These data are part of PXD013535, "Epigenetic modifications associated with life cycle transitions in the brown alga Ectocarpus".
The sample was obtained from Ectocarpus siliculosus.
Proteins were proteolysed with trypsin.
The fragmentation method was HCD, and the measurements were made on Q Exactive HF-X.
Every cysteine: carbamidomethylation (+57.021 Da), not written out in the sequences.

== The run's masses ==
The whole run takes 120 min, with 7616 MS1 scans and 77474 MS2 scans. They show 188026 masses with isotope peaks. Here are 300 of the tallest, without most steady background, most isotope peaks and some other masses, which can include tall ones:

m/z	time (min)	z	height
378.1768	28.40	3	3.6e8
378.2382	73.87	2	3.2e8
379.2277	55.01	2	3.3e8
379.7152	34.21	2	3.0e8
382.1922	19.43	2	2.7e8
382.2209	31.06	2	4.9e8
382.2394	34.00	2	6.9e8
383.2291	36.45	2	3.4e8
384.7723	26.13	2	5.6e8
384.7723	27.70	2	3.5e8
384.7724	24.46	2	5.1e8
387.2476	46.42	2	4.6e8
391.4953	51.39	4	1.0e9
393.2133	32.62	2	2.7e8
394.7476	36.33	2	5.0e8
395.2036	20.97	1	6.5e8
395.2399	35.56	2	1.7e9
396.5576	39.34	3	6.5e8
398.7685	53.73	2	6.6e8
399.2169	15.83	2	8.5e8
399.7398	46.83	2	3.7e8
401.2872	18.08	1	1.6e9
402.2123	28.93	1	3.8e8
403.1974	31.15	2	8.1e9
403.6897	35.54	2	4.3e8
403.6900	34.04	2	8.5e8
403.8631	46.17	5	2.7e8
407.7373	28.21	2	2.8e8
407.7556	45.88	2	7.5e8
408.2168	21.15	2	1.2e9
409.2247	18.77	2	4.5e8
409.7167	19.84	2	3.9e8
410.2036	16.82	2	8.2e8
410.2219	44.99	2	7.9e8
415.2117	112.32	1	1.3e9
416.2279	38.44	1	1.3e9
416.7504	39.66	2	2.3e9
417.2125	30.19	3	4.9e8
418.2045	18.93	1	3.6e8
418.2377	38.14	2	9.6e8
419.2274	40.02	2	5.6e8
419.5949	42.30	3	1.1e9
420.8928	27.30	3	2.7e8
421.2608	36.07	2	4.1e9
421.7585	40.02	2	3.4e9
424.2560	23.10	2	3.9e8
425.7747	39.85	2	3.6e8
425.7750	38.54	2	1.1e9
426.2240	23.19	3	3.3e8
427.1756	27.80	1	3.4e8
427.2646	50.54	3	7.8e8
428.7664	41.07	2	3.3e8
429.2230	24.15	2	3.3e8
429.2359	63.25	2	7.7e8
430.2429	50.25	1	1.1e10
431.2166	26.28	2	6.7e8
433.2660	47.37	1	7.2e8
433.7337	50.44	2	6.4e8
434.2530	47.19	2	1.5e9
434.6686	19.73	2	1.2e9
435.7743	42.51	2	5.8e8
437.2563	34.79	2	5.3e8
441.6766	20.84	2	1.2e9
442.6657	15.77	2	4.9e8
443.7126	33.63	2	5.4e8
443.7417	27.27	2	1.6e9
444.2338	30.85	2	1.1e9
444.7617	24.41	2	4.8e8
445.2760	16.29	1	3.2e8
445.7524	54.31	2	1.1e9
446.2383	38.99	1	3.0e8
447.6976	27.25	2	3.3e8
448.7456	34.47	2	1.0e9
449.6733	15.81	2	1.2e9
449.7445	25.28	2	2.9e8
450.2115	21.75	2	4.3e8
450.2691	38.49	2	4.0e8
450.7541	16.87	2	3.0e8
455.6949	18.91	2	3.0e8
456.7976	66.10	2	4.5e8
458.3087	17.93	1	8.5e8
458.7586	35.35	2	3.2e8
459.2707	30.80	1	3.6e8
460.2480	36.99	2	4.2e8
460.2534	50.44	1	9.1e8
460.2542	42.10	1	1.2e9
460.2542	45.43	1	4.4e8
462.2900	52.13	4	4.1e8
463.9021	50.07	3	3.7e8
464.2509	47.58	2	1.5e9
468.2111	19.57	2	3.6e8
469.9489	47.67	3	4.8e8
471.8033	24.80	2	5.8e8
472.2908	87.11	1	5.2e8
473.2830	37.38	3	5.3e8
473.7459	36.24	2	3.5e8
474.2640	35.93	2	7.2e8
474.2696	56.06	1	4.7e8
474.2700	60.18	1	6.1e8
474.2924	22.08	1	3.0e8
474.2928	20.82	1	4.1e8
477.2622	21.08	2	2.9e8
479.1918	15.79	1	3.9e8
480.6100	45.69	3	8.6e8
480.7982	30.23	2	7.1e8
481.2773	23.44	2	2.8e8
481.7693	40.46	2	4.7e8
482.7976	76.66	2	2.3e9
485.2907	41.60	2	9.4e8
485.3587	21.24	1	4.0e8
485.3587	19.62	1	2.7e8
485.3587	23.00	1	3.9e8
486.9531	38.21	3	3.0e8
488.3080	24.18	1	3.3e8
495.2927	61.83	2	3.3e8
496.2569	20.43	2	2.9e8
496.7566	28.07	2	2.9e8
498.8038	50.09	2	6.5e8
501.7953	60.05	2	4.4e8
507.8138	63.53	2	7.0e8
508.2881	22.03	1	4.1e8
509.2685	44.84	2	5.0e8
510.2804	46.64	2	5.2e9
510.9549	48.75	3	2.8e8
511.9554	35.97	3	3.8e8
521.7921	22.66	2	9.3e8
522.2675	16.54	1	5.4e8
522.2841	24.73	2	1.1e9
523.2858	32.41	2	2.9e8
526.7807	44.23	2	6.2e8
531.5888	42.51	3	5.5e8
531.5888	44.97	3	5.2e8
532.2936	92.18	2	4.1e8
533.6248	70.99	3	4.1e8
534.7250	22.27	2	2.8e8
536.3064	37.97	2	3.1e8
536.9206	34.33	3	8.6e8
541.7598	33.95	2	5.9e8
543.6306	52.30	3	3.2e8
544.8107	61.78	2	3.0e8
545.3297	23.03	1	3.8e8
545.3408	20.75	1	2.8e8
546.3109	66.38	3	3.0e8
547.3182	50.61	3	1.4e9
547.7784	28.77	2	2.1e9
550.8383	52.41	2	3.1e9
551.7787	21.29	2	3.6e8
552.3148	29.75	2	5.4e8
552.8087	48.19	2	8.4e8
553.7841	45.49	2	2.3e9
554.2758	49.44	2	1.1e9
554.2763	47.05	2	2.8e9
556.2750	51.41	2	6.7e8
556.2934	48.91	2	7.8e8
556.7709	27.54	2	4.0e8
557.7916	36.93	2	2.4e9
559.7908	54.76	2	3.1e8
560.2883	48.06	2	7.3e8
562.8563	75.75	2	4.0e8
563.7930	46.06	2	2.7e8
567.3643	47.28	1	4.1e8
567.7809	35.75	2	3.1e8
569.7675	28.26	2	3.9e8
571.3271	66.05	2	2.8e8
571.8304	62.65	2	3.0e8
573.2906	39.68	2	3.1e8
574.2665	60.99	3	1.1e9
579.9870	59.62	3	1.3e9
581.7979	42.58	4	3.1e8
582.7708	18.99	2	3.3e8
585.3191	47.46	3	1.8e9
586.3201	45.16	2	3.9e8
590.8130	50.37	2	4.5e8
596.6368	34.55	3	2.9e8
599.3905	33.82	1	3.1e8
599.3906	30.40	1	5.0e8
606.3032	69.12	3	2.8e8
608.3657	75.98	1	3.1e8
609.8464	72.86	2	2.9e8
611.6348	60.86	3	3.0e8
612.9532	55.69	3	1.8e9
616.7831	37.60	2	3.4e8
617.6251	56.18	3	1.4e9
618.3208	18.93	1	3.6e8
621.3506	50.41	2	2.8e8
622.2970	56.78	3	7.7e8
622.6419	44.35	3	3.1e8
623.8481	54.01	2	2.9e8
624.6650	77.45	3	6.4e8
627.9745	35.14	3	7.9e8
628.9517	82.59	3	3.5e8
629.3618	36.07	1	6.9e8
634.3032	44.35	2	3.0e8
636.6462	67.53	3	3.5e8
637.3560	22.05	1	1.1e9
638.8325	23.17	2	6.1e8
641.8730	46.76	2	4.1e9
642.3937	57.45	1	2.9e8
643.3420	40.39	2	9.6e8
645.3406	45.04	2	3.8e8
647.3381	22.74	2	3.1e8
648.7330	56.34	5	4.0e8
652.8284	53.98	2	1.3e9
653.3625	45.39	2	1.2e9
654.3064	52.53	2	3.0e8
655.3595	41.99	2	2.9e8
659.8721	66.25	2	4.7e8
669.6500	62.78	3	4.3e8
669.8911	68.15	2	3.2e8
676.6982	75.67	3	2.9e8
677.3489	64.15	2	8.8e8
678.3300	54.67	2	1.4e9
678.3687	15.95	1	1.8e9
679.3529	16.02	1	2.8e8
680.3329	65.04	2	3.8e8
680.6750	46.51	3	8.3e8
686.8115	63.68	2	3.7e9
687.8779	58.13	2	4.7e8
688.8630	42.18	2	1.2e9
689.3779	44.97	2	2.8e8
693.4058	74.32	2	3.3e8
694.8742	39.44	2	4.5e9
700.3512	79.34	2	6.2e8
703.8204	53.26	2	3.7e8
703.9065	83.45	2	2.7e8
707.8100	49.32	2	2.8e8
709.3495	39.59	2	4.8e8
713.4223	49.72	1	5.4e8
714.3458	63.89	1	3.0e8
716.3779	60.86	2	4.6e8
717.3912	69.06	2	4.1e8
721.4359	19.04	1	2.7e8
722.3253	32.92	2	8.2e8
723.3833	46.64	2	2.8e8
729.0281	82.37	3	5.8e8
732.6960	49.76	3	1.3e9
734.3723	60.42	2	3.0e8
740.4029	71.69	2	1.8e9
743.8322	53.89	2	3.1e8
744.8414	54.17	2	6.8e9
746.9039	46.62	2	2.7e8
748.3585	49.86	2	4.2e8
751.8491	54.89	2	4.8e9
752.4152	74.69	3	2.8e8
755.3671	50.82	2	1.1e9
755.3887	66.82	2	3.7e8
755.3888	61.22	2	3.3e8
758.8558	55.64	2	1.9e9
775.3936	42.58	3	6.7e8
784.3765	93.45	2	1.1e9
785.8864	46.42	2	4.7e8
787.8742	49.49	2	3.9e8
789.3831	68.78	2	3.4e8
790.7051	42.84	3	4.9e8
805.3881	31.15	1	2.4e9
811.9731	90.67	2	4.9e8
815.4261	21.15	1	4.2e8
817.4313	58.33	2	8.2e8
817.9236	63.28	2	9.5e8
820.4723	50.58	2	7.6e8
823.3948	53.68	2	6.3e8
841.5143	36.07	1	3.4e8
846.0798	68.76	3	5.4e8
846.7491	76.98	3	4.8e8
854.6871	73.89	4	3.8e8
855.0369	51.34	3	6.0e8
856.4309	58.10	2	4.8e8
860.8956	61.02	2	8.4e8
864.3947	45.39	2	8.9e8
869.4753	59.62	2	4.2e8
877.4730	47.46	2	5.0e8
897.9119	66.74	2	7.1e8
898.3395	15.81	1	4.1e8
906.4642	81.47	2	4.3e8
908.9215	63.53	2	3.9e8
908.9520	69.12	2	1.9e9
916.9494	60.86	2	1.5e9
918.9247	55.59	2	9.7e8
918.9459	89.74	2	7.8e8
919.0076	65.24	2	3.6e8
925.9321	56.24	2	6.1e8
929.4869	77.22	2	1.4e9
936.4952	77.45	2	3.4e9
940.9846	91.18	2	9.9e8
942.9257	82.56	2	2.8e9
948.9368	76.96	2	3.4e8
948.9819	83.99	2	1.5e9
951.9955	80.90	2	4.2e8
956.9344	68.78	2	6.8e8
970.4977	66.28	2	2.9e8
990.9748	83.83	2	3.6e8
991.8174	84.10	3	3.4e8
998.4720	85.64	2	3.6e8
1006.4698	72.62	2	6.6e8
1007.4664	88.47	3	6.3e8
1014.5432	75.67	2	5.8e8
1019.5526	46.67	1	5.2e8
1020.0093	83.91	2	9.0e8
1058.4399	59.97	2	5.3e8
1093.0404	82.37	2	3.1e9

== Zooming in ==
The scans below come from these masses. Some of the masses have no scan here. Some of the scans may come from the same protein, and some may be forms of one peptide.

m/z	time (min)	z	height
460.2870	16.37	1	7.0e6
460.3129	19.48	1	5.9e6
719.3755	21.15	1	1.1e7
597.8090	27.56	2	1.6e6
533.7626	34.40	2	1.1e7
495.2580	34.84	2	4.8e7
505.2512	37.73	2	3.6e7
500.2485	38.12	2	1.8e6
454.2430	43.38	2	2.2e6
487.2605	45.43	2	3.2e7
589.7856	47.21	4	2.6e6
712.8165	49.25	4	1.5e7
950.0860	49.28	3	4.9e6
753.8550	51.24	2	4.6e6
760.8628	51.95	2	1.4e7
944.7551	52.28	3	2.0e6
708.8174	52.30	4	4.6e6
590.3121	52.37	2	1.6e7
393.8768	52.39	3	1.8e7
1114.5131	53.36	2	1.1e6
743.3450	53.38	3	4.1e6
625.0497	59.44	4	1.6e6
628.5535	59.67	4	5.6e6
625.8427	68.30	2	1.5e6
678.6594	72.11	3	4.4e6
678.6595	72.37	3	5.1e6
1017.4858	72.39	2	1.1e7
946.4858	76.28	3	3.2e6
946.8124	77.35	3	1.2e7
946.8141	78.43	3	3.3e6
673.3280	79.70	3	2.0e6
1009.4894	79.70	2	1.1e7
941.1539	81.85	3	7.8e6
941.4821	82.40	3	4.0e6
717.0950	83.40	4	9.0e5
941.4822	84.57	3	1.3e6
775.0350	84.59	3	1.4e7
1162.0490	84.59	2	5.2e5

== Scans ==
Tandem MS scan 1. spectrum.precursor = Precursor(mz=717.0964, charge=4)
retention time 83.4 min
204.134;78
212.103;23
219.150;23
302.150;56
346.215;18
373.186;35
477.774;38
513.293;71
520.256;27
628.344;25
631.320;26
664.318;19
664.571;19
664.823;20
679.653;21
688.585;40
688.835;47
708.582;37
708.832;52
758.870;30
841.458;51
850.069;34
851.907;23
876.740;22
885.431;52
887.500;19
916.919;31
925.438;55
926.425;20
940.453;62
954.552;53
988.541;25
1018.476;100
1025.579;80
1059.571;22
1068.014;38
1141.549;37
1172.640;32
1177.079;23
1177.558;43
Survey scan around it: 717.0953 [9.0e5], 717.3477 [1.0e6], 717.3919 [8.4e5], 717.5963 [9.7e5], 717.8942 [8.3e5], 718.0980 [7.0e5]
Peak annotations: 204.134 is y2+, 887.500 is y8+, 758.870 is y14++, 851.907 is y16++, 925.438 is y17++, 1018.476 is y18++, 1068.014 is y19++, 1141.549 is y20++, 1177.079 is y21++, 885.431 is y24+++, 688.585 is y25++++, 212.103 is b2+, 916.919 is y17-NH3++, 302.150 is int. PGF, 373.186 is int. PGFA, 520.256 is int. PGFAF, 688.835 is y25++++ isotope
Top candidate: NPPGFAFVWFADDRDAGDAVREIDGK, probability 90%

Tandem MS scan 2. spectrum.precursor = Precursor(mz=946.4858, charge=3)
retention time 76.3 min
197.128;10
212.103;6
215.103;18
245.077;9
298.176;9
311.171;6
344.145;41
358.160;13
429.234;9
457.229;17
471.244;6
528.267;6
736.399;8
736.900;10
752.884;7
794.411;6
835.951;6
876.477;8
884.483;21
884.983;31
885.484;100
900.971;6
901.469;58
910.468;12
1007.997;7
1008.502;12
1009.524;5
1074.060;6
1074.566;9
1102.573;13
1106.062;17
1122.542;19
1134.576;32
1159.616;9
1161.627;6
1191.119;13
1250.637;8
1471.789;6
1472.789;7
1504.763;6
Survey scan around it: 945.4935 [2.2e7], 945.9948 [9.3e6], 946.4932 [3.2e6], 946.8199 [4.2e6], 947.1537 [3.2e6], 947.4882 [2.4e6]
Peak annotations: 910.468 is y9+, 1122.542 is y11+, 1250.637 is y12+, 1007.997 is y19++, 1106.062 is y21++, 1134.576 is y22++, 1191.119 is y23++, 215.103 is b2+, 344.145 is b3+, 457.229 is b4+, 1074.060 is y21-CH4SO++, 1102.573 is y22-CH4SO++, 429.234 is a4+, 311.171 is int. PVN, 358.160 is int. DEI, 471.244 is int. DEIL, 1008.502 is y19++ isotope, 1074.566 is y21-CH4SO++ isotope
Top candidate: VDEILGPVNGVM(ox)FTVKPDTGVNASSFK, probability 90%

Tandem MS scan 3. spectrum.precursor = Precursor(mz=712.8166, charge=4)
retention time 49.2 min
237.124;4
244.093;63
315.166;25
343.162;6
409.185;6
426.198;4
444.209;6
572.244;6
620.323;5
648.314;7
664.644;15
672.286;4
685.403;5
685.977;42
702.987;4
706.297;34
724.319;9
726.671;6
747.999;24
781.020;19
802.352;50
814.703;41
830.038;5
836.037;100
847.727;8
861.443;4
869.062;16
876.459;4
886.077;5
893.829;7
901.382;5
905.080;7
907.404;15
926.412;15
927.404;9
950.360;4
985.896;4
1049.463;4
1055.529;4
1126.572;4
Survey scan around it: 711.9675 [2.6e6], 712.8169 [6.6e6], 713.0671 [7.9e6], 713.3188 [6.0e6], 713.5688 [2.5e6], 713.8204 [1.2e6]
Peak annotations: 409.185 is y3+, 572.244 is y9++, 672.286 is y11++, 685.977 is y18+++, 724.319 is y19+++, 747.999 is y20+++, 802.352 is y21+++, 836.037 is y22+++, 869.062 is y23+++, 907.404 is y24+++, 926.412 is y25+++, 244.093 is b3+, 343.162 is b4+, 444.209 is b5+, 426.198 is b5-H2O+, 315.166 is a4+
Top candidate: AGDVTYADVRGDEGVAEFSNRDDM(ox)SR, probability 90%

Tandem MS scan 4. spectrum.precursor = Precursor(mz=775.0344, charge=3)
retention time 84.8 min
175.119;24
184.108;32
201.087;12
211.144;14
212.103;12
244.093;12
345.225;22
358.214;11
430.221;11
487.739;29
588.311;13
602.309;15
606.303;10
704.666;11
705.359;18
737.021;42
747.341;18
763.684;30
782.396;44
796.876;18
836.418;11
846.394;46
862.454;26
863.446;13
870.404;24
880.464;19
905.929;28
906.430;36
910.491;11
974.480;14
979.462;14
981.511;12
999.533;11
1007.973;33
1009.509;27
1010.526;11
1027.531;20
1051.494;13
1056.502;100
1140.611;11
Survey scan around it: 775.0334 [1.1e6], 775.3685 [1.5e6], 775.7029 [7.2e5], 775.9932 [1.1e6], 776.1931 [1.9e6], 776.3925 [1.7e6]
Relative to scan 1, this peptide measures about 542.28 Da lighter. Recurring here: that scan's b2+. Moved by the same mass, divided by the ion's charge: scan 1's y8+ to 345.225 (y3+ here), y14++ to 487.739 (y9++ here), y18++ to 747.341 (y13++ here), y19++ to 796.876 (y14++ here), y20++ to 870.404 (y15++ here).
Peak annotations: 175.119 is y1+, 345.225 is y3+, 588.311 is y6+, 430.221 is y8++, 487.739 is y9++, 747.341 is y13++, 796.876 is y14++, 870.404 is y15++, 905.929 is y16++, 979.462 is y17++, 1007.973 is y18++, 1056.502 is y19++, 704.666 is y19+++, 737.021 is y20+++, 212.103 is b2+, 184.108 is a2+, 906.430 is y16++ isotope
Top candidate: NPPGFAFVWFADDRDAGDAVR, probability 99%
Likely co-fragmented peptide: ENVVRPANFIYPLFIHEEDFEVEIKPM(ox)PGCLR, charge 5, m/z 775.79; its peaks: 244.093 is b2+, 602.309 is y5+, 846.394 is y7+, 880.464 is b8+, 1027.531 is b9+, 1140.611 is b10+

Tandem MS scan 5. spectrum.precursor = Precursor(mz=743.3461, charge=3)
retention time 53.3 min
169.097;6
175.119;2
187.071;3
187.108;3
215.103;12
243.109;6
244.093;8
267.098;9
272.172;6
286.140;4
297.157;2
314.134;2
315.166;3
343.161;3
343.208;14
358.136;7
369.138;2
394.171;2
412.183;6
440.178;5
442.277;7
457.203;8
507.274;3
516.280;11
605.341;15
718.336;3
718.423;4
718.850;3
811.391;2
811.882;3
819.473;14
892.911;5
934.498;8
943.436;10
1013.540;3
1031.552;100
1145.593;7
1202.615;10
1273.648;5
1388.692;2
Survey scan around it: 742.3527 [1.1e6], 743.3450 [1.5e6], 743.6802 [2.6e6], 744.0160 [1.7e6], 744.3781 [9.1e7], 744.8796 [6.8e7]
Peak annotations: 175.119 is y1+, 718.336 is y13++, 811.391 is y15++, 892.911 is y16++, 943.436 is y17++, 244.093 is b3+, 343.161 is b4+, 315.166 is a4+
Top candidate: AGDVTYADVRGDEGVAEFSNR, probability 90%

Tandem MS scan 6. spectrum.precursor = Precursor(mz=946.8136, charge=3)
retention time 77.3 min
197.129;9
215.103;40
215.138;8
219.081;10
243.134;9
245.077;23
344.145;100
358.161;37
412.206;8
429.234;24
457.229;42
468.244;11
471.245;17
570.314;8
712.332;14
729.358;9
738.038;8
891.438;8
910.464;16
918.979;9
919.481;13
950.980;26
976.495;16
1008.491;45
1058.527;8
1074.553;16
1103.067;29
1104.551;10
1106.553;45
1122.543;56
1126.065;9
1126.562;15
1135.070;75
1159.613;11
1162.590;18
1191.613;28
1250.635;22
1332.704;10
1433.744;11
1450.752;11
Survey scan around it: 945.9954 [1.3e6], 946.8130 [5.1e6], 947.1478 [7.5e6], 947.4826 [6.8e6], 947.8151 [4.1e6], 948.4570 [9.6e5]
Against scan 2, this peptide measures about 0.98 Da heavier. The peaks in common include scan 2's b2+, b3+, b4+, y9+, y11+ and y12+. Shifted by that mass, divided by the ion's charge: that scan's y19++ to 1008.491, y21++ to 1106.553, y22++ to 1135.070, y23++ to 1191.613.
Peak annotations: 468.244 is y4+, 910.464 is y9+, 1122.543 is y11+, 1250.635 is y12+, 1450.752 is y14+, 950.980 is y18++, 1008.491 is y19++, 1106.553 is y21++, 1135.070 is y22++, 1191.613 is y23++, 215.103 is b2+, 344.145 is b3+, 457.229 is b4+, 570.314 is b5+, 918.979 is y18-CH4SO++, 976.495 is y19-CH4SO++, 1074.553 is y21-CH4SO++, 1103.067 is y22-CH4SO++, 1126.065 is y22-H2O++, 1159.613 is y23-CH4SO++, 429.234 is a4+, 197.129 is int. PV, 215.138 is int. EI-CO, 243.134 is int. EI, 245.077 is int. DE, 358.161 is int. DEI, 471.245 is int. DEIL, 919.481 is y18-CH4SO++ isotope, 1126.562 is y22-H2O++ isotope
Top candidate: VDEILGPVN(deam)GVM(ox)FTVKPDTGVNASSFK, probability 90%

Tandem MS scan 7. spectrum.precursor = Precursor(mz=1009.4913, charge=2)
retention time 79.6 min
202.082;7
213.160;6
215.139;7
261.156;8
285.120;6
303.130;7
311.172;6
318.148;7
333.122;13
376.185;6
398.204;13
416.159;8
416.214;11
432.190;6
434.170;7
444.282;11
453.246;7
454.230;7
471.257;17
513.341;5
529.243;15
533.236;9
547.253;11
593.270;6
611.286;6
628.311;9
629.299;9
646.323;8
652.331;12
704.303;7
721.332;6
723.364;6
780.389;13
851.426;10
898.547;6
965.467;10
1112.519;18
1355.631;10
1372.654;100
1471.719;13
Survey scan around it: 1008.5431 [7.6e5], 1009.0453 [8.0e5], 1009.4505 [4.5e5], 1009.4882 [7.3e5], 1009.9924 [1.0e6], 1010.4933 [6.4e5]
Peak annotations: 261.156 is y2+, 376.185 is y3+, 652.331 is y5+, 723.364 is y6+, 780.389 is y7+, 851.426 is y8+, 965.467 is y9+, 1372.654 is y12+, 1471.719 is y13+, 215.139 is b2+, 416.214 is b4+, 547.253 is b5+, 646.323 is b6+, 471.257 is y4-H2O+, 1355.631 is y12-NH3+, 311.172 is b3-H2O+, 398.204 is b4-H2O+, 529.243 is b5-H2O+, 628.311 is b6-H2O+, 629.299 is b6-NH3+, 202.082 is int. NS, 285.120 is int. TNS-H2O, 303.130 is int. TNS, 318.148 is int. SMV, 333.122 is int. NSM, 432.190 is int. NSMV, 434.170 is int. TNSM, 593.270 is int. PYFNA
Top candidate: LTNSMVPYFNAGAYLDNK, probability 99%

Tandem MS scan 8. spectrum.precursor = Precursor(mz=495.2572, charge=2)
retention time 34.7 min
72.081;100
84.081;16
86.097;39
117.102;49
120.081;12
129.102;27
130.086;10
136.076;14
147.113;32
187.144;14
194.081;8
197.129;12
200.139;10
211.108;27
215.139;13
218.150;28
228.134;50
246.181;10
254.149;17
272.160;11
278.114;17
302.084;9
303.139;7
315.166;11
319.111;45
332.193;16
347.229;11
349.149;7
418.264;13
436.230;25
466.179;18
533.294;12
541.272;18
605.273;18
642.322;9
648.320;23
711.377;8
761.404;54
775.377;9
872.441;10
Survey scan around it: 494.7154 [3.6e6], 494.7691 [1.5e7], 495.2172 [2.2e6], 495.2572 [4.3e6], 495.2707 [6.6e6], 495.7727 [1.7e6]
Peak annotations: 605.273 is y5+, 303.139 is y5++, 775.377 is y7+, 215.139 is b2+, 272.160 is b3+, 541.272 is y5-CH4SO+, 711.377 is y7-CH4SO+, 197.129 is b2-H2O+, 254.149 is b3-H2O+, 187.144 is a2+, 86.097 is imm(L/I)
Top candidate: ITGLPEGM(ox)R, probability 90%
Likely co-fragmented peptide: VQLDDATVK, charge 2, m/z 494.77; its peaks: 147.113 is y1+, 228.134 is b2+, 246.181 is y2+, 347.229 is y3+, 418.264 is y4+, 533.294 is y5+, 648.320 is y6+, 761.404 is y7+

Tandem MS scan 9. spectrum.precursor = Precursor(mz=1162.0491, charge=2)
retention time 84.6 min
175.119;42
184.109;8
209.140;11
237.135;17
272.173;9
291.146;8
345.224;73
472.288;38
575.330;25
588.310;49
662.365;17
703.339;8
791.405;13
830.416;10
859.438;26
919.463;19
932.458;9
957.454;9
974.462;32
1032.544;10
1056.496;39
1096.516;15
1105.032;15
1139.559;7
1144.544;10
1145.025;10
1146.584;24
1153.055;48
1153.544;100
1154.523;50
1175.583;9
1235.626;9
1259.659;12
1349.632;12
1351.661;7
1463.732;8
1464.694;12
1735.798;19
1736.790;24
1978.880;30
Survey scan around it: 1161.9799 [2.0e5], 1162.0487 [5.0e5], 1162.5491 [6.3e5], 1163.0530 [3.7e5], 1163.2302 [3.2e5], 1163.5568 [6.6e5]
Same neutral mass as scan 4, in a different charge state and at about the same time. Recurring here: scan 4's y1+, y3+, y6+ and y19++.
Peak annotations: 175.119 is y1+, 345.224 is y3+, 588.310 is y6+, 703.339 is y7+, 859.438 is y8+, 974.462 is y9+, 1056.496 is y19++, 1105.032 is y20++, 830.416 is b8+, 1349.632 is b12+, 1735.798 is b15+, 1978.880 is b18+, 957.454 is y9-NH3+, 1096.516 is y20-NH3++, 291.146 is b3-H2O+, 184.109 is a2+, 1153.055 is precursor-H2O++, 1153.544 is precursor-NH3++, 1736.790 is b15+ isotope
Top candidate: NPPGFAFVWFADDRDAGDAVR, probability 90%

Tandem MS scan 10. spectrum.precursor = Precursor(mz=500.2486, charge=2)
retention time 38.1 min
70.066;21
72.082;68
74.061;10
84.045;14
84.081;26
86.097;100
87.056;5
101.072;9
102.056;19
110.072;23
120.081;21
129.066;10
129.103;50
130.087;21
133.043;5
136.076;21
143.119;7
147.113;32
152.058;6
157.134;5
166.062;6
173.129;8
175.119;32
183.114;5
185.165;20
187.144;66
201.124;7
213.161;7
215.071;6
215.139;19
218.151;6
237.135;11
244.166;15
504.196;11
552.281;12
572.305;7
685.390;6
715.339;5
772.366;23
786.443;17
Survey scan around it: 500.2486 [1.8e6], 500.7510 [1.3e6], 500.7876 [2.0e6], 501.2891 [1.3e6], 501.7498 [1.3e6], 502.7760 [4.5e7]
Peak annotations: 175.119 is y1+, 552.281 is y4+, 715.339 is y5+, 772.366 is y6+, 129.066 is b2+, 101.072 is a2+, 72.082 is imm(V), 136.076 is imm(Y)
Top candidate: AGVGYYVDR, probability 99%

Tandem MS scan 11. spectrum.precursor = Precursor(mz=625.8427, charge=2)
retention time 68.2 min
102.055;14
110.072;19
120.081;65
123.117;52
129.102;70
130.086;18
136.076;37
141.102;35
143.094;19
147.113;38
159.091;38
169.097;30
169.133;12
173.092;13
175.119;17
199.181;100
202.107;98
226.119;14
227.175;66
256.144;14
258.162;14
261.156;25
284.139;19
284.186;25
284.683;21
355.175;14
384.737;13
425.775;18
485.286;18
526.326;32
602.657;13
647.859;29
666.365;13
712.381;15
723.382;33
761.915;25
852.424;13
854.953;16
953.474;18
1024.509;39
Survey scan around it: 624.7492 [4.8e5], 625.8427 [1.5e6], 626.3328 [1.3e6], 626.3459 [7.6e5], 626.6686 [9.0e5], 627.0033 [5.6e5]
Peak annotations: 147.113 is y1+, 666.365 is y6+, 723.382 is y7+, 852.424 is y8+, 953.474 is y9+, 1024.509 is y10+, 227.175 is b2+, 129.102 is y1-H2O+, 130.086 is y1-NH3+, 199.181 is a2+, 226.119 is int. PGA, 102.055 is imm(E), 120.081 is imm(F)
Top candidate: LLATEGPGAFFK, probability 99%

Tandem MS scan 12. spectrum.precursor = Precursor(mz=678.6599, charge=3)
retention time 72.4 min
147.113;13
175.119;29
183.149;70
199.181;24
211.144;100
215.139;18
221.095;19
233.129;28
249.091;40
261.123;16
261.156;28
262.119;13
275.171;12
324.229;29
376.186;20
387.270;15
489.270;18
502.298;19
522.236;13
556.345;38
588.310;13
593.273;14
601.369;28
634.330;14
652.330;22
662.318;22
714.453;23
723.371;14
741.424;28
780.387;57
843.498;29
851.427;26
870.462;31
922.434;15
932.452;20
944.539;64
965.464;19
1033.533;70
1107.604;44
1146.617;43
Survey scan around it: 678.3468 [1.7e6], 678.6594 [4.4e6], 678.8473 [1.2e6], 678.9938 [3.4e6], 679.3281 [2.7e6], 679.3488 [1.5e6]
Against scan 7, this peptide measures about 15.99 Da heavier. Shared peaks include scan 7's b2+, y2+, y3+, y5+, y6+, y7+, y8+ and y9+. Moved by the same mass: scan 7's b6+ to 662.318.
Peak annotations: 147.113 is y1+, 261.156 is y2+, 376.186 is y3+, 489.270 is y4+, 652.330 is y5+, 723.371 is y6+, 780.387 is y7+, 851.427 is y8+, 965.464 is y9+, 215.139 is b2+, 662.318 is b6+, 922.434 is b8+, 522.236 is int. PYFN, 593.273 is int. PYFNA
Top candidate: LTNSM(ox)VPYFNAGAYLDNK, probability 99%

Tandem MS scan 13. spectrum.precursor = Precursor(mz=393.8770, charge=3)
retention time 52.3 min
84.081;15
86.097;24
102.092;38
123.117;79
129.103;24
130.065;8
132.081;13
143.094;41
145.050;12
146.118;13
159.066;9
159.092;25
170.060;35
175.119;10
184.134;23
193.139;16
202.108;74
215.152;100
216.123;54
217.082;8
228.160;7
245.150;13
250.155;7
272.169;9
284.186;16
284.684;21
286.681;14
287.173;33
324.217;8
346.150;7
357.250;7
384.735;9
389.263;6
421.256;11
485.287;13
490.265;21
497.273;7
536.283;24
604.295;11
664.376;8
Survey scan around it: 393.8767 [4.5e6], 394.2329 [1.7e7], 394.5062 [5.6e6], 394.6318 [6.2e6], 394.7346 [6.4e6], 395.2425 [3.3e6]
Peak annotations: 175.119 is y1+, 421.256 is y3+, 536.283 is y4+, 664.376 is y5+, 497.273 is y8++, 84.081 is imm(K-NH3), 86.097 is imm(L/I), 159.092 is imm(W)
Top candidate: WSELKDFVR, probability 90%

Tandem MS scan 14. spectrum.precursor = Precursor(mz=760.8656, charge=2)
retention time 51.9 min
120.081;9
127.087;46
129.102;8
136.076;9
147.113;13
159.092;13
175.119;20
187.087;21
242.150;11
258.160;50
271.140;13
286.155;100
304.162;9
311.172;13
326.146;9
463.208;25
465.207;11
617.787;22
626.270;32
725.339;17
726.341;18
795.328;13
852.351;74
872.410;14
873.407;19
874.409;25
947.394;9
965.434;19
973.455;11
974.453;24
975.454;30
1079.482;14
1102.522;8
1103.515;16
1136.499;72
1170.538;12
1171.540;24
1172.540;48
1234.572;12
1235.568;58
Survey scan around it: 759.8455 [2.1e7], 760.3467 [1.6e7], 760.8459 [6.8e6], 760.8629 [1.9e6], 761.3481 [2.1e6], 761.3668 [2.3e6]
Peak annotations: 175.119 is y1+, 304.162 is y2+, 795.328 is y6+, 852.351 is y7+, 965.434 is y8+, 1079.482 is y9+, 1136.499 is y10+, 1235.568 is y11+, 286.155 is b2+, 258.160 is a2+, 271.140 is int. VGN, 159.092 is imm(W)
Top candidate: VWVGNLGSTCE(me)ER, probability 80%; else VWVGNLGSTCEE(me)R, probability 5%; else none of these, probability 15%
Localization is not certain.

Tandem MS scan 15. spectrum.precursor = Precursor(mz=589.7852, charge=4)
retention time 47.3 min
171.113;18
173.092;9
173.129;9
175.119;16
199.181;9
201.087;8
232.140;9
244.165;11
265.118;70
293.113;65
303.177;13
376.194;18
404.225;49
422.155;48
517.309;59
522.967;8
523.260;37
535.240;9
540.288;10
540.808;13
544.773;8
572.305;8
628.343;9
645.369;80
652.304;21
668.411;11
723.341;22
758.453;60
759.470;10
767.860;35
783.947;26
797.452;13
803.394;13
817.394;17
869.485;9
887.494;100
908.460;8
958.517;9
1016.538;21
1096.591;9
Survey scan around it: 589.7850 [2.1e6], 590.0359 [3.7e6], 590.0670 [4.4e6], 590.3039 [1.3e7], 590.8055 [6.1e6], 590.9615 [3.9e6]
Peak annotations: 175.119 is y1+, 376.194 is y3+, 523.260 is y4+, 652.304 is y5+, 723.341 is y6+, 572.305 is b6+, 767.860 is b15++, 817.394 is b16++
Top candidate: KAGDVTYADVRGDEGVAEFSNR, probability 90%
Likely co-fragmented peptide: YEELQITAGR, charge 2, m/z 590.30; its peaks: 232.140 is y2+, 293.113 is b2+, 303.177 is y3+, 404.225 is y4+, 422.155 is b3+, 517.309 is y5+, 535.240 is b4+, 645.369 is y6+, 758.453 is y7+, 887.494 is y8+, 1016.538 is y9+

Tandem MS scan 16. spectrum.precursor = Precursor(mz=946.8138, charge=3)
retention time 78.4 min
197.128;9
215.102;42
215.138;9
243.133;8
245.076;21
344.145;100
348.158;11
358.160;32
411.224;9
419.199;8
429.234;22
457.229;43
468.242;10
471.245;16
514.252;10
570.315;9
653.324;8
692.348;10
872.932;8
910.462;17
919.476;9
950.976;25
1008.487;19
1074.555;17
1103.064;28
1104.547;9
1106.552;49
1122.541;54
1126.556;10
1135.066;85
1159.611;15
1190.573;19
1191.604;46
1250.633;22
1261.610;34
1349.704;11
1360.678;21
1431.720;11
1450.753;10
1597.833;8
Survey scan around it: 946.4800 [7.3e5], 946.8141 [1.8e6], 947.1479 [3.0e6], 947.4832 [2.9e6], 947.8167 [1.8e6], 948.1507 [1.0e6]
Same precursor as scan 6. Recurring here: that scan's y11+, y12+, y14+, y18++, y19++, y21++, y22++ and y23++.
Peak annotations: 468.242 is y4+, 653.324 is y6+, 910.462 is y9+, 1122.541 is y11+, 1250.633 is y12+, 1349.704 is y13+, 1450.753 is y14+, 1597.833 is y15+, 872.932 is y16++, 950.976 is y18++, 1008.487 is y19++, 1106.552 is y21++, 1135.066 is y22++, 1191.604 is y23++, 215.102 is b2+, 344.145 is b3+, 457.229 is b4+, 570.315 is b5+, 1074.555 is y21-CH4SO++, 1103.064 is y22-CH4SO++, 1126.556 is y22-NH3++, 1159.611 is y23-CH4SO++, 429.234 is a4+, 197.128 is int. PV, 215.138 is int. EI-CO, 243.133 is int. EI, 245.076 is int. DE, 358.160 is int. DEI, 471.245 is int. DEIL
Top candidate: VDEILGPVN(deam)GVM(ox)FTVKPDTGVNASSFK, probability 99%

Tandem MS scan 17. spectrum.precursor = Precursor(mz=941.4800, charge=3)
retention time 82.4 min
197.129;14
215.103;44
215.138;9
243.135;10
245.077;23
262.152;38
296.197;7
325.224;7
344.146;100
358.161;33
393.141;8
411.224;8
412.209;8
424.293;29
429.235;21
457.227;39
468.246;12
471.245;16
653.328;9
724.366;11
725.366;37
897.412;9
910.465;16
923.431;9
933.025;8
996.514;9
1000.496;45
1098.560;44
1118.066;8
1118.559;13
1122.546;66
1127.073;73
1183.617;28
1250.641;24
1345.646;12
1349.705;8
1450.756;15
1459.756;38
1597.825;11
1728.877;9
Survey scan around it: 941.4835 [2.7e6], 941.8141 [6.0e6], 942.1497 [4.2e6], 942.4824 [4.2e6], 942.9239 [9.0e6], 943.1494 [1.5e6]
Compared with scan 6, this peptide measures about 16.00 Da lighter. Shared peaks include scan 6's b2+, b3+, b4+, y4+, y9+, y11+, y12+ and y14+. Shifted by that mass, divided by the ion's charge: that scan's y19++ to 1000.496, y21++ to 1098.560, y22++ to 1127.073, y23++ to 1183.617.
Peak annotations: 468.246 is y4+, 653.328 is y6+, 910.465 is y9+, 1122.546 is y11+, 1250.641 is y12+, 1349.705 is y13+, 1450.756 is y14+, 1597.825 is y15+, 1728.877 is y16+, 1000.496 is y19++, 1098.560 is y21++, 1127.073 is y22++, 1183.617 is y23++, 215.103 is b2+, 344.146 is b3+, 457.227 is b4+, 1118.066 is y22-H2O++, 1118.559 is y22-NH3++, 429.235 is a4+, 197.129 is int. PV, 215.138 is int. EI-CO, 243.135 is int. EI, 245.077 is int. DE, 325.224 is int. VKP, 358.161 is int. DEI, 471.245 is int. DEIL
Top candidate: VDEILGPVN(deam)GVMFTVKPDTGVNASSFK, probability 95%

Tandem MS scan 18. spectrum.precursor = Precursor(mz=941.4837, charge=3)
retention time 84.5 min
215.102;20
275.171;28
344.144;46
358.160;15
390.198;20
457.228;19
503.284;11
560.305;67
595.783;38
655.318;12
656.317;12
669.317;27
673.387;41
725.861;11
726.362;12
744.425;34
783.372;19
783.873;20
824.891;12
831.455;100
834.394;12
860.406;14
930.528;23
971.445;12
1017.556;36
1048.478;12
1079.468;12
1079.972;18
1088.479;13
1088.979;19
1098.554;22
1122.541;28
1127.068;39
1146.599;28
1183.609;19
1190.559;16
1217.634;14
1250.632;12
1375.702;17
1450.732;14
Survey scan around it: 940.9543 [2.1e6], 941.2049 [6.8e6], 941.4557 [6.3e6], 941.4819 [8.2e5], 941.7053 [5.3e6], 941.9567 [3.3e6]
Same precursor as scan 17, but 2 min later. The peaks in common include that scan's b2+, b3+, b4+, y11+, y12+, y21++, y22++ and y23++.
Peak annotations: 1122.541 is y11+, 1250.632 is y12+, 1098.554 is y21++, 1127.068 is y22++, 1183.609 is y23++, 215.102 is b2+, 344.144 is b3+, 457.228 is b4+, 358.160 is int. DEI
Top candidate: VDEILGPVN(deam)GVMFTVKPDTGVNASSFK, probability 75%; else none of these, probability 25%

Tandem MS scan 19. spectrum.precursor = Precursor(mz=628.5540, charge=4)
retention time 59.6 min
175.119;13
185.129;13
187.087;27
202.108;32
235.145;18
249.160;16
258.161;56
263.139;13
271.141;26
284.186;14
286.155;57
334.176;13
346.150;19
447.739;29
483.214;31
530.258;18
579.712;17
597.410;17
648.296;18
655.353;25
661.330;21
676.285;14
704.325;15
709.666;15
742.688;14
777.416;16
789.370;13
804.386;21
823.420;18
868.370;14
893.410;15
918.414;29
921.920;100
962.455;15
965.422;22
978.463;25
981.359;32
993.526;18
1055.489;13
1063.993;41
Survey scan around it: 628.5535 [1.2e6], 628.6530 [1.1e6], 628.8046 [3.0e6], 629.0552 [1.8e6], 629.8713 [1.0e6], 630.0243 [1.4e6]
Peak annotations: 447.739 is y7++, 893.410 is y14++, 921.920 is y15++, 978.463 is y16++, 1063.993 is y18++, 709.666 is y18+++, 742.688 is y19+++, 286.155 is b2+, 1055.489 is y18-NH3++, 258.161 is a2+, 271.141 is int. VGN
Top candidate: VWVGNLGSTCEER(me)DLRDEFSK, probability 10%; else VWVGNLGSTCEERD(me)LRDEFSK, probability 10%; else VWVGNLGSTCE(me)ERDLRDEFSK, probability 5%; else VWVGNLGSTCEE(me)RDLRDEFSK, probability 5%; else none of these, probability 70%
Localization is not certain.

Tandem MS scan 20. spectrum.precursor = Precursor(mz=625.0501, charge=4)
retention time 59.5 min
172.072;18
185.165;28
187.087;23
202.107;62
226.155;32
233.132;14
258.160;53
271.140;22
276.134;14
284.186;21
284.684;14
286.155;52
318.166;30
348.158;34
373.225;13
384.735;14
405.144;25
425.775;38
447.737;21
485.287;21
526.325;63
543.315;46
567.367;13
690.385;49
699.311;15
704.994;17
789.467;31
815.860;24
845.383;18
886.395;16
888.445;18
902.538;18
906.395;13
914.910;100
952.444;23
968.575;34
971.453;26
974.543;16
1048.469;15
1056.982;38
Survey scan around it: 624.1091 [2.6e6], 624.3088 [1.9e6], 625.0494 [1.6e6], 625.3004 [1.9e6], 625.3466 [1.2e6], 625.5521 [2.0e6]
Peak annotations: 447.737 is y7++, 886.395 is y14++, 914.910 is y15++, 971.453 is y16++, 1056.982 is y18++, 704.994 is y18+++, 286.155 is b2+, 906.395 is y15-NH3++, 1048.469 is y18-NH3++, 258.160 is a2+, 271.140 is int. VGN
Top candidate: VWVGNLGSTCEERDLRDEFSK, probability 90%
Likely co-fragmented peptide: LSM(ox)IVFPKPTT, charge 2, m/z 625.35; its peaks: 318.166 is y3+, 348.158 is b3+, 543.315 is y5+, 690.385 is y6+, 902.538 is y8+

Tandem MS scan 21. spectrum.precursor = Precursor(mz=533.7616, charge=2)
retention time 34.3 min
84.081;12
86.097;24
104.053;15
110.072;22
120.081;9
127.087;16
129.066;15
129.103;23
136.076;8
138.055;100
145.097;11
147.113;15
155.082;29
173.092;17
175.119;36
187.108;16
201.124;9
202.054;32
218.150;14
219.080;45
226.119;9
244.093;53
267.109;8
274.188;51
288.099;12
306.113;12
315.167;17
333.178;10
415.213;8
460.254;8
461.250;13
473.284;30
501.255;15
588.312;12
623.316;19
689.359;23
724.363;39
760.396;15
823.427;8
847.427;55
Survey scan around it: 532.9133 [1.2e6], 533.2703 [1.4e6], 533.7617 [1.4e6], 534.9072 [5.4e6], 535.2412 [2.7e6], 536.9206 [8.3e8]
Peak annotations: 175.119 is y1+, 274.188 is y2+, 460.254 is y4+, 623.316 is y5+, 724.363 is y6+, 823.427 is y7+, 129.066 is b2+, 244.093 is b3+, 136.076 is imm(Y)
Top candidate: AGDVTYADVR, probability 99%

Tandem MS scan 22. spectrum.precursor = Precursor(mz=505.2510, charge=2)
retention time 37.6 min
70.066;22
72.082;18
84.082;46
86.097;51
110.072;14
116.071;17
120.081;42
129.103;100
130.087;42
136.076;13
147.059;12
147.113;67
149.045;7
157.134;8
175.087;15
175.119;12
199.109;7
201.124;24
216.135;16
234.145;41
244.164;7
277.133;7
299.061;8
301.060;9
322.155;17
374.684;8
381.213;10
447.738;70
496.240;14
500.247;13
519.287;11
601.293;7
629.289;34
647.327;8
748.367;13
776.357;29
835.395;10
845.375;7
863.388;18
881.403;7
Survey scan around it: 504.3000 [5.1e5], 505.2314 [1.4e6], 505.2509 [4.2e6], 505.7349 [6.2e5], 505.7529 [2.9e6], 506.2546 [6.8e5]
Peak annotations: 147.113 is y1+, 234.145 is y2+, 381.213 is y3+, 447.738 is y7++, 500.247 is b4+, 629.289 is b5+, 776.357 is b6+, 863.388 is b7+, 129.103 is y1-H2O+, 130.087 is y1-NH3+, 216.135 is y2-H2O+, 845.375 is b7-H2O+, 201.124 is a2+, 601.293 is a5+, 748.367 is a6+, 835.395 is a7+, 84.082 is imm(K-NH3), 86.097 is imm(L/I), 120.081 is imm(F)
Top candidate: DLRDEFSK, probability 99%

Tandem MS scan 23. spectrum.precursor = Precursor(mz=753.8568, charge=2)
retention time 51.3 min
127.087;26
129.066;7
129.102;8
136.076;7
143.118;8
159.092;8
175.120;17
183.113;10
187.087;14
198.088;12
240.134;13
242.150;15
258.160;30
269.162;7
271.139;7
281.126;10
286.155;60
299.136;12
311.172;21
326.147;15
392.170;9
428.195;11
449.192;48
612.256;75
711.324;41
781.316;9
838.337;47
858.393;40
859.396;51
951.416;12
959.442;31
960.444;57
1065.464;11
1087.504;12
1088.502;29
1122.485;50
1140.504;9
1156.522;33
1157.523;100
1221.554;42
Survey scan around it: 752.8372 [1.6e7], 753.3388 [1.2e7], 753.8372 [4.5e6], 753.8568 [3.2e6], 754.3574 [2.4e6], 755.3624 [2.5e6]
Peak annotations: 175.120 is y1+, 781.316 is y6+, 838.337 is y7+, 951.416 is y8+, 1065.464 is y9+, 1122.485 is y10+, 1221.554 is y11+, 286.155 is b2+, 258.160 is a2+, 271.139 is int. VGN, 159.092 is imm(W)
Top candidate: VWVGNLGSTCEER, probability 99%

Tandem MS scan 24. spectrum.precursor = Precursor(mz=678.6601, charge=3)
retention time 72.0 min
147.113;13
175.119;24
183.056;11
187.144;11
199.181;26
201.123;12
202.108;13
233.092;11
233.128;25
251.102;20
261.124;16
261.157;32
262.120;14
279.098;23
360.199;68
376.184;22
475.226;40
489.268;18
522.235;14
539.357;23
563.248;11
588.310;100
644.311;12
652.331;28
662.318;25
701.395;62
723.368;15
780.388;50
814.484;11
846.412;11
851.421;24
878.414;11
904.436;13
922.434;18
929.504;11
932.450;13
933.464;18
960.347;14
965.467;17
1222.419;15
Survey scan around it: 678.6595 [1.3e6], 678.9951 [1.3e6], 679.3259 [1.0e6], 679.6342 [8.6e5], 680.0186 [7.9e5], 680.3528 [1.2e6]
The same precursor as scan 12 and at about the same time. Recurring here: that scan's y2+, y3+, y4+, y5+, y6+, y7+, y8+ and y9+.
Peak annotations: 147.113 is y1+, 261.157 is y2+, 376.184 is y3+, 489.268 is y4+, 652.331 is y5+, 723.368 is y6+, 780.388 is y7+, 851.421 is y8+, 965.467 is y9+, 563.248 is b5+, 662.318 is b6+, 922.434 is b8+, 644.311 is b6-H2O+, 187.144 is a2+, 522.235 is int. PYFN
Top candidate: LTNSM(ox)VPYFNAGAYLDNK, probability 99%

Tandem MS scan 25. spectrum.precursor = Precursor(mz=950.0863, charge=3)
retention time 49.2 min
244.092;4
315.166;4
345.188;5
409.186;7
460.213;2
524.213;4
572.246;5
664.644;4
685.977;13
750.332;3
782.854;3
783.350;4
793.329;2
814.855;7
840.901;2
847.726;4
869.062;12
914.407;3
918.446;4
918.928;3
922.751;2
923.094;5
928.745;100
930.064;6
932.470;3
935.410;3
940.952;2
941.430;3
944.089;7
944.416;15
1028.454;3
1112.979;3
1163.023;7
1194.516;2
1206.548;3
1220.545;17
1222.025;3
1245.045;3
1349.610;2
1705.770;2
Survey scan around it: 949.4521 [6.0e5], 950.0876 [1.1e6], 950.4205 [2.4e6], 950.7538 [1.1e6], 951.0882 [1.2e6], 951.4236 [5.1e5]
The same neutral mass as scan 3, at another charge and at about the same time. The peaks in common include that scan's b3+, y3+, y9++ and y23+++.
Peak annotations: 409.186 is y3+, 524.213 is y4+, 572.246 is y9++, 750.332 is y13++, 814.855 is y14++, 1028.454 is y18++, 869.062 is y23+++, 244.092 is b3+, 793.329 is b8+, 1220.545 is b12+, 1349.610 is b13+, 1705.770 is b17+, 1163.023 is b22++, 345.188 is y3-CH4SO+, 460.213 is y4-CH4SO+, 782.854 is y14-CH4SO++, 1112.979 is y20-NH3++, 1194.516 is y21-NH3++, 1245.045 is y22-NH3++, 944.089 is precursor-H2O+++, 944.416 is precursor-NH3+++, 783.350 is y14-CH4SO++ isotope
Top candidate: AGDVTYADVRGDEGVAEFSNRDDM(ox)SR, probability 90%

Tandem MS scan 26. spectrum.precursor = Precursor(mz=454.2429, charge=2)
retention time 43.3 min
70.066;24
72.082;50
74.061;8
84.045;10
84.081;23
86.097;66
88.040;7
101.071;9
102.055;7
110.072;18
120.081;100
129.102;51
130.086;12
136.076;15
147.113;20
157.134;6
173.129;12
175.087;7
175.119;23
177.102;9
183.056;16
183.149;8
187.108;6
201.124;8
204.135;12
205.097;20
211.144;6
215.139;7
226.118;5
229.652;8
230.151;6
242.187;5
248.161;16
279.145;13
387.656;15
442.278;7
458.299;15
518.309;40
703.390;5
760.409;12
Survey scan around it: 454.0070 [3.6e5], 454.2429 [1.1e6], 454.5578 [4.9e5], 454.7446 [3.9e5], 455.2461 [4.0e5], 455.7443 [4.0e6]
Peak annotations: 175.119 is y1+, 518.309 is y4+, 703.390 is y6+, 760.409 is y7+, 205.097 is b2+, 177.102 is a2+, 70.066 is imm(P), 72.082 is imm(V), 84.045 is imm(Q-NH3), 101.071 is imm(Q), 120.081 is imm(F)
Top candidate: FGGQPFVR, probability 99%

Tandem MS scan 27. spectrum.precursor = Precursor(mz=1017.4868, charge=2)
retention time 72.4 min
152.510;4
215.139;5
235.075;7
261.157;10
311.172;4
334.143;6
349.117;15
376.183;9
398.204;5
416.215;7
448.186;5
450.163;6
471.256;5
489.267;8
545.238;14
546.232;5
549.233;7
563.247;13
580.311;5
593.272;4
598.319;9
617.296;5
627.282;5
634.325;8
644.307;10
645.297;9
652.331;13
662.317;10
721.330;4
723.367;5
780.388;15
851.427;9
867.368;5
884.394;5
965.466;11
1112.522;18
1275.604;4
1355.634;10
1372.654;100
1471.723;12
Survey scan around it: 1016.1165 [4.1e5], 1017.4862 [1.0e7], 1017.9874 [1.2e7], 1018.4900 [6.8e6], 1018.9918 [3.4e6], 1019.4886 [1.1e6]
Same neutral mass as scan 24, at another charge and at about the same time. Shared peaks include that scan's y2+, y3+, y4+, y5+, y6+, y7+, y8+ and y9+.
Peak annotations: 261.157 is y2+, 376.183 is y3+, 489.267 is y4+, 652.331 is y5+, 723.367 is y6+, 780.388 is y7+, 851.427 is y8+, 965.466 is y9+, 1275.604 is y11+, 1372.654 is y12+, 1471.723 is y13+, 215.139 is b2+, 416.215 is b4+, 563.247 is b5+, 662.317 is b6+, 471.256 is y4-H2O+, 634.325 is y5-H2O+, 1355.634 is y12-NH3+, 311.172 is b3-H2O+, 398.204 is b4-H2O+, 545.238 is b5-H2O+, 598.319 is b6-CH4SO+, 644.307 is b6-H2O+, 645.297 is b6-NH3+, 235.075 is int. SM(ox), 334.143 is int. SM(ox)V, 349.117 is int. NSM(ox), 448.186 is int. NSM(ox)V, 450.163 is int. TNSM(ox), 593.272 is int. PYFNA
Top candidate: LTNSM(ox)VPYFNAGAYLDNK, probability 99%

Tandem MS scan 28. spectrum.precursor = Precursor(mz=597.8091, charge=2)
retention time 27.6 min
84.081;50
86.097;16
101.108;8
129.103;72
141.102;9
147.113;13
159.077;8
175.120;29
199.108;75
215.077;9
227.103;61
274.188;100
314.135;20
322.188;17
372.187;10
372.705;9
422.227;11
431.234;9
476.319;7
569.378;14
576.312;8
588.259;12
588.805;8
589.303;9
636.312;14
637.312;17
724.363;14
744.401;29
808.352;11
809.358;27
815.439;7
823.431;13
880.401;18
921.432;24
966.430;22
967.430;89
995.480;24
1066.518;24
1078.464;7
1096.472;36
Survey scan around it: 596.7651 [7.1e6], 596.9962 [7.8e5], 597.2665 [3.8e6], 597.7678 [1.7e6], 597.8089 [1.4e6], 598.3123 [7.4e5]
Compared with scan 21, this peptide measures about 128.09 Da heavier. The peaks in common include scan 21's y1+, y2+, y6+ and y7+. Moved by the same mass: that scan's b3+ to 372.187 (b4+ here).
Peak annotations: 175.120 is y1+, 274.188 is y2+, 724.363 is y6+, 823.431 is y7+, 995.480 is y9+, 1066.518 is y10+, 372.187 is b4+, 921.432 is b9+, 101.108 is a1+, 588.805 is precursor-H2O++, 84.081 is imm(K-NH3), 589.303 is precursor-H2O++ isotope
Top candidate: KAGDVTYADVR, probability 99%

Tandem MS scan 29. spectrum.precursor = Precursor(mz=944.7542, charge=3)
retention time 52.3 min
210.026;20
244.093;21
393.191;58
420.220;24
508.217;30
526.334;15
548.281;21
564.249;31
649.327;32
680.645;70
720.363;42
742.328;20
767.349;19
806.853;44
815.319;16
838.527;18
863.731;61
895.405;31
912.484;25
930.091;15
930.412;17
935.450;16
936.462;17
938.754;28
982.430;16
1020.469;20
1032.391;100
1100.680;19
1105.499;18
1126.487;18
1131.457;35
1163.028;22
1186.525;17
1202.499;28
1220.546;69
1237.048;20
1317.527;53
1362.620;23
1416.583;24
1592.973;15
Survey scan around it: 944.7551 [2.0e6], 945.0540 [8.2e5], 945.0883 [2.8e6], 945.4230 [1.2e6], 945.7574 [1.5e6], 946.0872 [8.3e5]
Against scan 25, this peptide measures about 16.00 Da lighter. Shared peaks include that scan's b3+, b12+ and b22++. Shifted by that mass, divided by the ion's charge: that scan's y3+ to 393.191, y4+ to 508.217, y9++ to 564.249, y13++ to 742.328, y14++ to 806.853.
Peak annotations: 393.191 is y3+, 508.217 is y4+, 564.249 is y9++, 742.328 is y13++, 806.853 is y14++, 1020.469 is y18++, 863.731 is y23+++, 244.093 is b3+, 1220.546 is b12+, 1105.499 is b21++, 1163.028 is b22++, 1186.525 is y21-NH3++, 1237.048 is y22-NH3++, 938.754 is precursor-H2O+++
Top candidate: AGDVTYADVRGDEGVAEFSNRDDMSR, probability 90%

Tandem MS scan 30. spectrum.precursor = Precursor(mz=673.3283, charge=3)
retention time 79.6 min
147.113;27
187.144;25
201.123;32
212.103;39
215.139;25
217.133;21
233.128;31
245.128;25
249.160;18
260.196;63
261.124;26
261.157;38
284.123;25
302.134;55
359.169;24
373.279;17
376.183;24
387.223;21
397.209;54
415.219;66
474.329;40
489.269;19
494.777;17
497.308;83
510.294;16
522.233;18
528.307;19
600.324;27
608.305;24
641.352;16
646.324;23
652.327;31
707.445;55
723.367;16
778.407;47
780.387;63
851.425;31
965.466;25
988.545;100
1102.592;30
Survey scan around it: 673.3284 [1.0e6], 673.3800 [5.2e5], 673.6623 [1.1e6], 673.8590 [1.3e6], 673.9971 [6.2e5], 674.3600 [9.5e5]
The same neutral mass as scan 7, in a different charge state and at about the same time. The peaks in common include that scan's b6+, y2+, y3+, y5+, y6+, y7+, y8+ and y9+.
Peak annotations: 147.113 is y1+, 261.157 is y2+, 376.183 is y3+, 489.269 is y4+, 652.327 is y5+, 723.367 is y6+, 780.387 is y7+, 851.425 is y8+, 965.466 is y9+, 215.139 is b2+, 646.324 is b6+, 187.144 is a2+, 522.233 is int. PYFN
Top candidate: LTNSMVPYFNAGAYLDNK, probability 99%
Likely co-fragmented peptide: FPNPIGLAAGFDK, charge 2, m/z 673.86; its peaks: 245.128 is b2+, 359.169 is b3+, 608.305 is y6+, 778.407 is y8+, 988.545 is y10+, 1102.592 is y11+

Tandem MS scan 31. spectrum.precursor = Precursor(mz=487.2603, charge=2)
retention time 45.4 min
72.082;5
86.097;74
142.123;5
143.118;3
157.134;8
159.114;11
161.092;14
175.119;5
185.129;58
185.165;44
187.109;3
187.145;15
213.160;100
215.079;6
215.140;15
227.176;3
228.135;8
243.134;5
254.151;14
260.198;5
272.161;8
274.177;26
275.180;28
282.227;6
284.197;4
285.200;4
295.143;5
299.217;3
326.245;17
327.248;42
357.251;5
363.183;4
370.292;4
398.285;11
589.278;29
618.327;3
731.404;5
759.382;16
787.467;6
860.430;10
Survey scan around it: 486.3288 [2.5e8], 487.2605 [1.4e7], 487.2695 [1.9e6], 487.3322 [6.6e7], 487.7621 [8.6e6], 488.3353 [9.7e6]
Compared with scan 8, the neutral mass is about 15.99 Da lighter. The peaks in common include that scan's b2+ and b3+. Moved by the same mass, divided by the ion's charge: that scan's y5+ to 589.278, y5++ to 295.143, y7+ to 759.382.
Peak annotations: 175.119 is y1+, 363.183 is y3+, 589.278 is y5+, 295.143 is y5++, 759.382 is y7+, 860.430 is y8+, 215.140 is b2+, 272.161 is b3+, 254.151 is b3-H2O+, 187.145 is a2+, 86.097 is imm(L/I)
Top candidate: ITGLPEGMR, probability 99%

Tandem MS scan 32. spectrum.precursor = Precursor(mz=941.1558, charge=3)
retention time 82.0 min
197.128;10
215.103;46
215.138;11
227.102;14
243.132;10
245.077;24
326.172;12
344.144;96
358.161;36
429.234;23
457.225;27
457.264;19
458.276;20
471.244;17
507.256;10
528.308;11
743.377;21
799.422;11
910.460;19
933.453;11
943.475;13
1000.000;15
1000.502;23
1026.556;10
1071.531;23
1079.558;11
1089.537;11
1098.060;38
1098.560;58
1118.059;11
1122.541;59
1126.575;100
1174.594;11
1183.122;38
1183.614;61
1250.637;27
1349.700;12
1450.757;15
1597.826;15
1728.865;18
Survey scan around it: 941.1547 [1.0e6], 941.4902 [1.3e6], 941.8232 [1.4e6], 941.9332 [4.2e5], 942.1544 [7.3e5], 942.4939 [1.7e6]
Against scan 17, the neutral mass is about 0.97 Da lighter. Shared peaks include scan 17's b4+, y9+, y11+, y12+, y13+, y14+, y15+ and y16+. Moved by the same mass, divided by the ion's charge: that scan's y19++ to 1000.000, y21++ to 1098.060, y22++ to 1126.575, y23++ to 1183.122.
Peak annotations: 910.460 is y9+, 1122.541 is y11+, 1250.637 is y12+, 1349.700 is y13+, 1450.757 is y14+, 1597.826 is y15+, 799.422 is y15++, 1728.865 is y16+, 1000.000 is y19++, 1098.060 is y21++, 1126.575 is y22++, 1183.122 is y23++, 215.103 is b2+, 344.144 is b3+, 457.225 is b4+, 1089.537 is y21-NH3++, 1118.059 is y22-NH3++, 1174.594 is y23-NH3++, 429.234 is a4+, 197.128 is int. PV, 215.138 is int. EI-CO, 243.132 is int. EI, 245.077 is int. DE, 358.161 is int. DEI, 471.244 is int. DEIL, 1000.502 is y19++ isotope, 1098.560 is y21++ isotope, 1183.614 is y23++ isotope
Top candidate: VDEILGPVNGVMFTVKPDTGVNASSFK, probability 99%

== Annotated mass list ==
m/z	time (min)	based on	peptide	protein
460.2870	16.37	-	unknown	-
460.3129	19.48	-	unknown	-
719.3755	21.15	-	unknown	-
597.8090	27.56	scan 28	KAGDVTYADVR	Similar to arginine/serine-rich splicing factor 7 (D7G5E4)
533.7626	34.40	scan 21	AGDVTYADVR	Similar to arginine/serine-rich splicing factor 7 (D7G5E4)
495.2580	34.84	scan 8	ITGLPEGM(ox)R	Similar to arginine/serine-rich splicing factor 7 (D7G5E4)
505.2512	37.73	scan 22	DLRDEFSK	Similar to arginine/serine-rich splicing factor 7 (D7G5E4)
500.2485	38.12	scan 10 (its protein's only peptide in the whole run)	AGVGYYVDR	DEAD box helicase (D7FYP9) (rests on one peptide)
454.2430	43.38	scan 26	FGGQPFVR	Mitochondrial carrier protein (D8LCG5)
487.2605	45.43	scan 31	ITGLPEGMR	Similar to arginine/serine-rich splicing factor 7 (D7G5E4)
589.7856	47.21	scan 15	KAGDVTYADVRGDEGVAEFSNR	Similar to arginine/serine-rich splicing factor 7 (D7G5E4)
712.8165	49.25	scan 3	AGDVTYADVRGDEGVAEFSNRDDM(ox)SR	Similar to arginine/serine-rich splicing factor 7 (D7G5E4)
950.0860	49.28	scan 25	AGDVTYADVRGDEGVAEFSNRDDM(ox)SR	Similar to arginine/serine-rich splicing factor 7 (D7G5E4)
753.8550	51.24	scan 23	VWVGNLGSTCEER	Similar to arginine/serine-rich splicing factor 7 (D7G5E4)
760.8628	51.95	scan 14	VWVGNLGSTCE(me)ER (site uncertain)	Similar to arginine/serine-rich splicing factor 7 (D7G5E4)
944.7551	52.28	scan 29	AGDVTYADVRGDEGVAEFSNRDDMSR	Similar to arginine/serine-rich splicing factor 7 (D7G5E4)
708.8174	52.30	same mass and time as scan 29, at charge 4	AGDVTYADVRGDEGVAEFSNRDDMSR	Similar to arginine/serine-rich splicing factor 7 (D7G5E4)
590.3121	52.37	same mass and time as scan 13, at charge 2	WSELKDFVR	Similar to arginine/serine-rich splicing factor 7 (D7G5E4)
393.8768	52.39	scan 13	WSELKDFVR	Similar to arginine/serine-rich splicing factor 7 (D7G5E4)
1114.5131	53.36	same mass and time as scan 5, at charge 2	AGDVTYADVRGDEGVAEFSNR	Similar to arginine/serine-rich splicing factor 7 (D7G5E4)
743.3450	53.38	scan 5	AGDVTYADVRGDEGVAEFSNR	Similar to arginine/serine-rich splicing factor 7 (D7G5E4)
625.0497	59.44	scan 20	VWVGNLGSTCEERDLRDEFSK	Similar to arginine/serine-rich splicing factor 7 (D7G5E4)
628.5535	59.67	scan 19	VWVGNLGSTCEER(me)DLRDEFSK (only a guess)	Similar to arginine/serine-rich splicing factor 7 (D7G5E4), if the peptide is right
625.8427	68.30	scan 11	LLATEGPGAFFK	Mitochondrial carrier protein (D8LCG5)
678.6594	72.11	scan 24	LTNSM(ox)VPYFNAGAYLDNK	H/ACA ribonucleoprotein complex subunit (D8LD14)
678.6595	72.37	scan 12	LTNSM(ox)VPYFNAGAYLDNK	H/ACA ribonucleoprotein complex subunit (D8LD14)
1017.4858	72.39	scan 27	LTNSM(ox)VPYFNAGAYLDNK	H/ACA ribonucleoprotein complex subunit (D8LD14)
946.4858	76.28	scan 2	VDEILGPVNGVM(ox)FTVKPDTGVNASSFK	H/ACA ribonucleoprotein complex subunit (D8LD14)
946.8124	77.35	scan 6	VDEILGPVN(deam)GVM(ox)FTVKPDTGVNASSFK	H/ACA ribonucleoprotein complex subunit (D8LD14)
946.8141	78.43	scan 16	VDEILGPVN(deam)GVM(ox)FTVKPDTGVNASSFK	H/ACA ribonucleoprotein complex subunit (D8LD14)
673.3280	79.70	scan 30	LTNSMVPYFNAGAYLDNK	H/ACA ribonucleoprotein complex subunit (D8LD14)
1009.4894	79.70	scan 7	LTNSMVPYFNAGAYLDNK	H/ACA ribonucleoprotein complex subunit (D8LD14)
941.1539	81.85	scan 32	VDEILGPVNGVMFTVKPDTGVNASSFK	H/ACA ribonucleoprotein complex subunit (D8LD14)
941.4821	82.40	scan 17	VDEILGPVN(deam)GVMFTVKPDTGVNASSFK	H/ACA ribonucleoprotein complex subunit (D8LD14)
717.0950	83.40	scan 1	NPPGFAFVWFADDRDAGDAVREIDGK	Similar to arginine/serine-rich splicing factor 7 (D7G5E4)
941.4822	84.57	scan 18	VDEILGPVN(deam)GVMFTVKPDTGVNASSFK (uncertain)	H/ACA ribonucleoprotein complex subunit (D8LD14), if the peptide is right
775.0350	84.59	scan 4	NPPGFAFVWFADDRDAGDAVR	Similar to arginine/serine-rich splicing factor 7 (D7G5E4)
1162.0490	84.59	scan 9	NPPGFAFVWFADDRDAGDAVR	Similar to arginine/serine-rich splicing factor 7 (D7G5E4)

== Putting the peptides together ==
- Scans 1, 3, 4, 5, 8, 9, 13, 14, 15, 20, 21, 22, 23, 25, 28, 29 and 31: 12 peptides of Similar to arginine/serine-rich splicing factor 7 (Esi_0638_0002, D7G5E4). These scans cover residues 9-29, 41-66 and 129-173 of its 249 residues. Scan 19 may belong here too.
- Scans 2, 6, 7, 12, 16, 17, 24, 27, 30 and 32: 2 peptides of H/ACA ribonucleoprotein complex subunit (Esi_0112_0078, D8LD14). These scans cover residues 60-77 and 83-109 of its 115 residues. Scan 18 may belong here too.
- Scans 11 and 26: 2 peptides of Mitochondrial carrier protein (Esi_0103_0060, D8LCG5). These scans cover residues 103-110 and 268-279 of its 326 residues.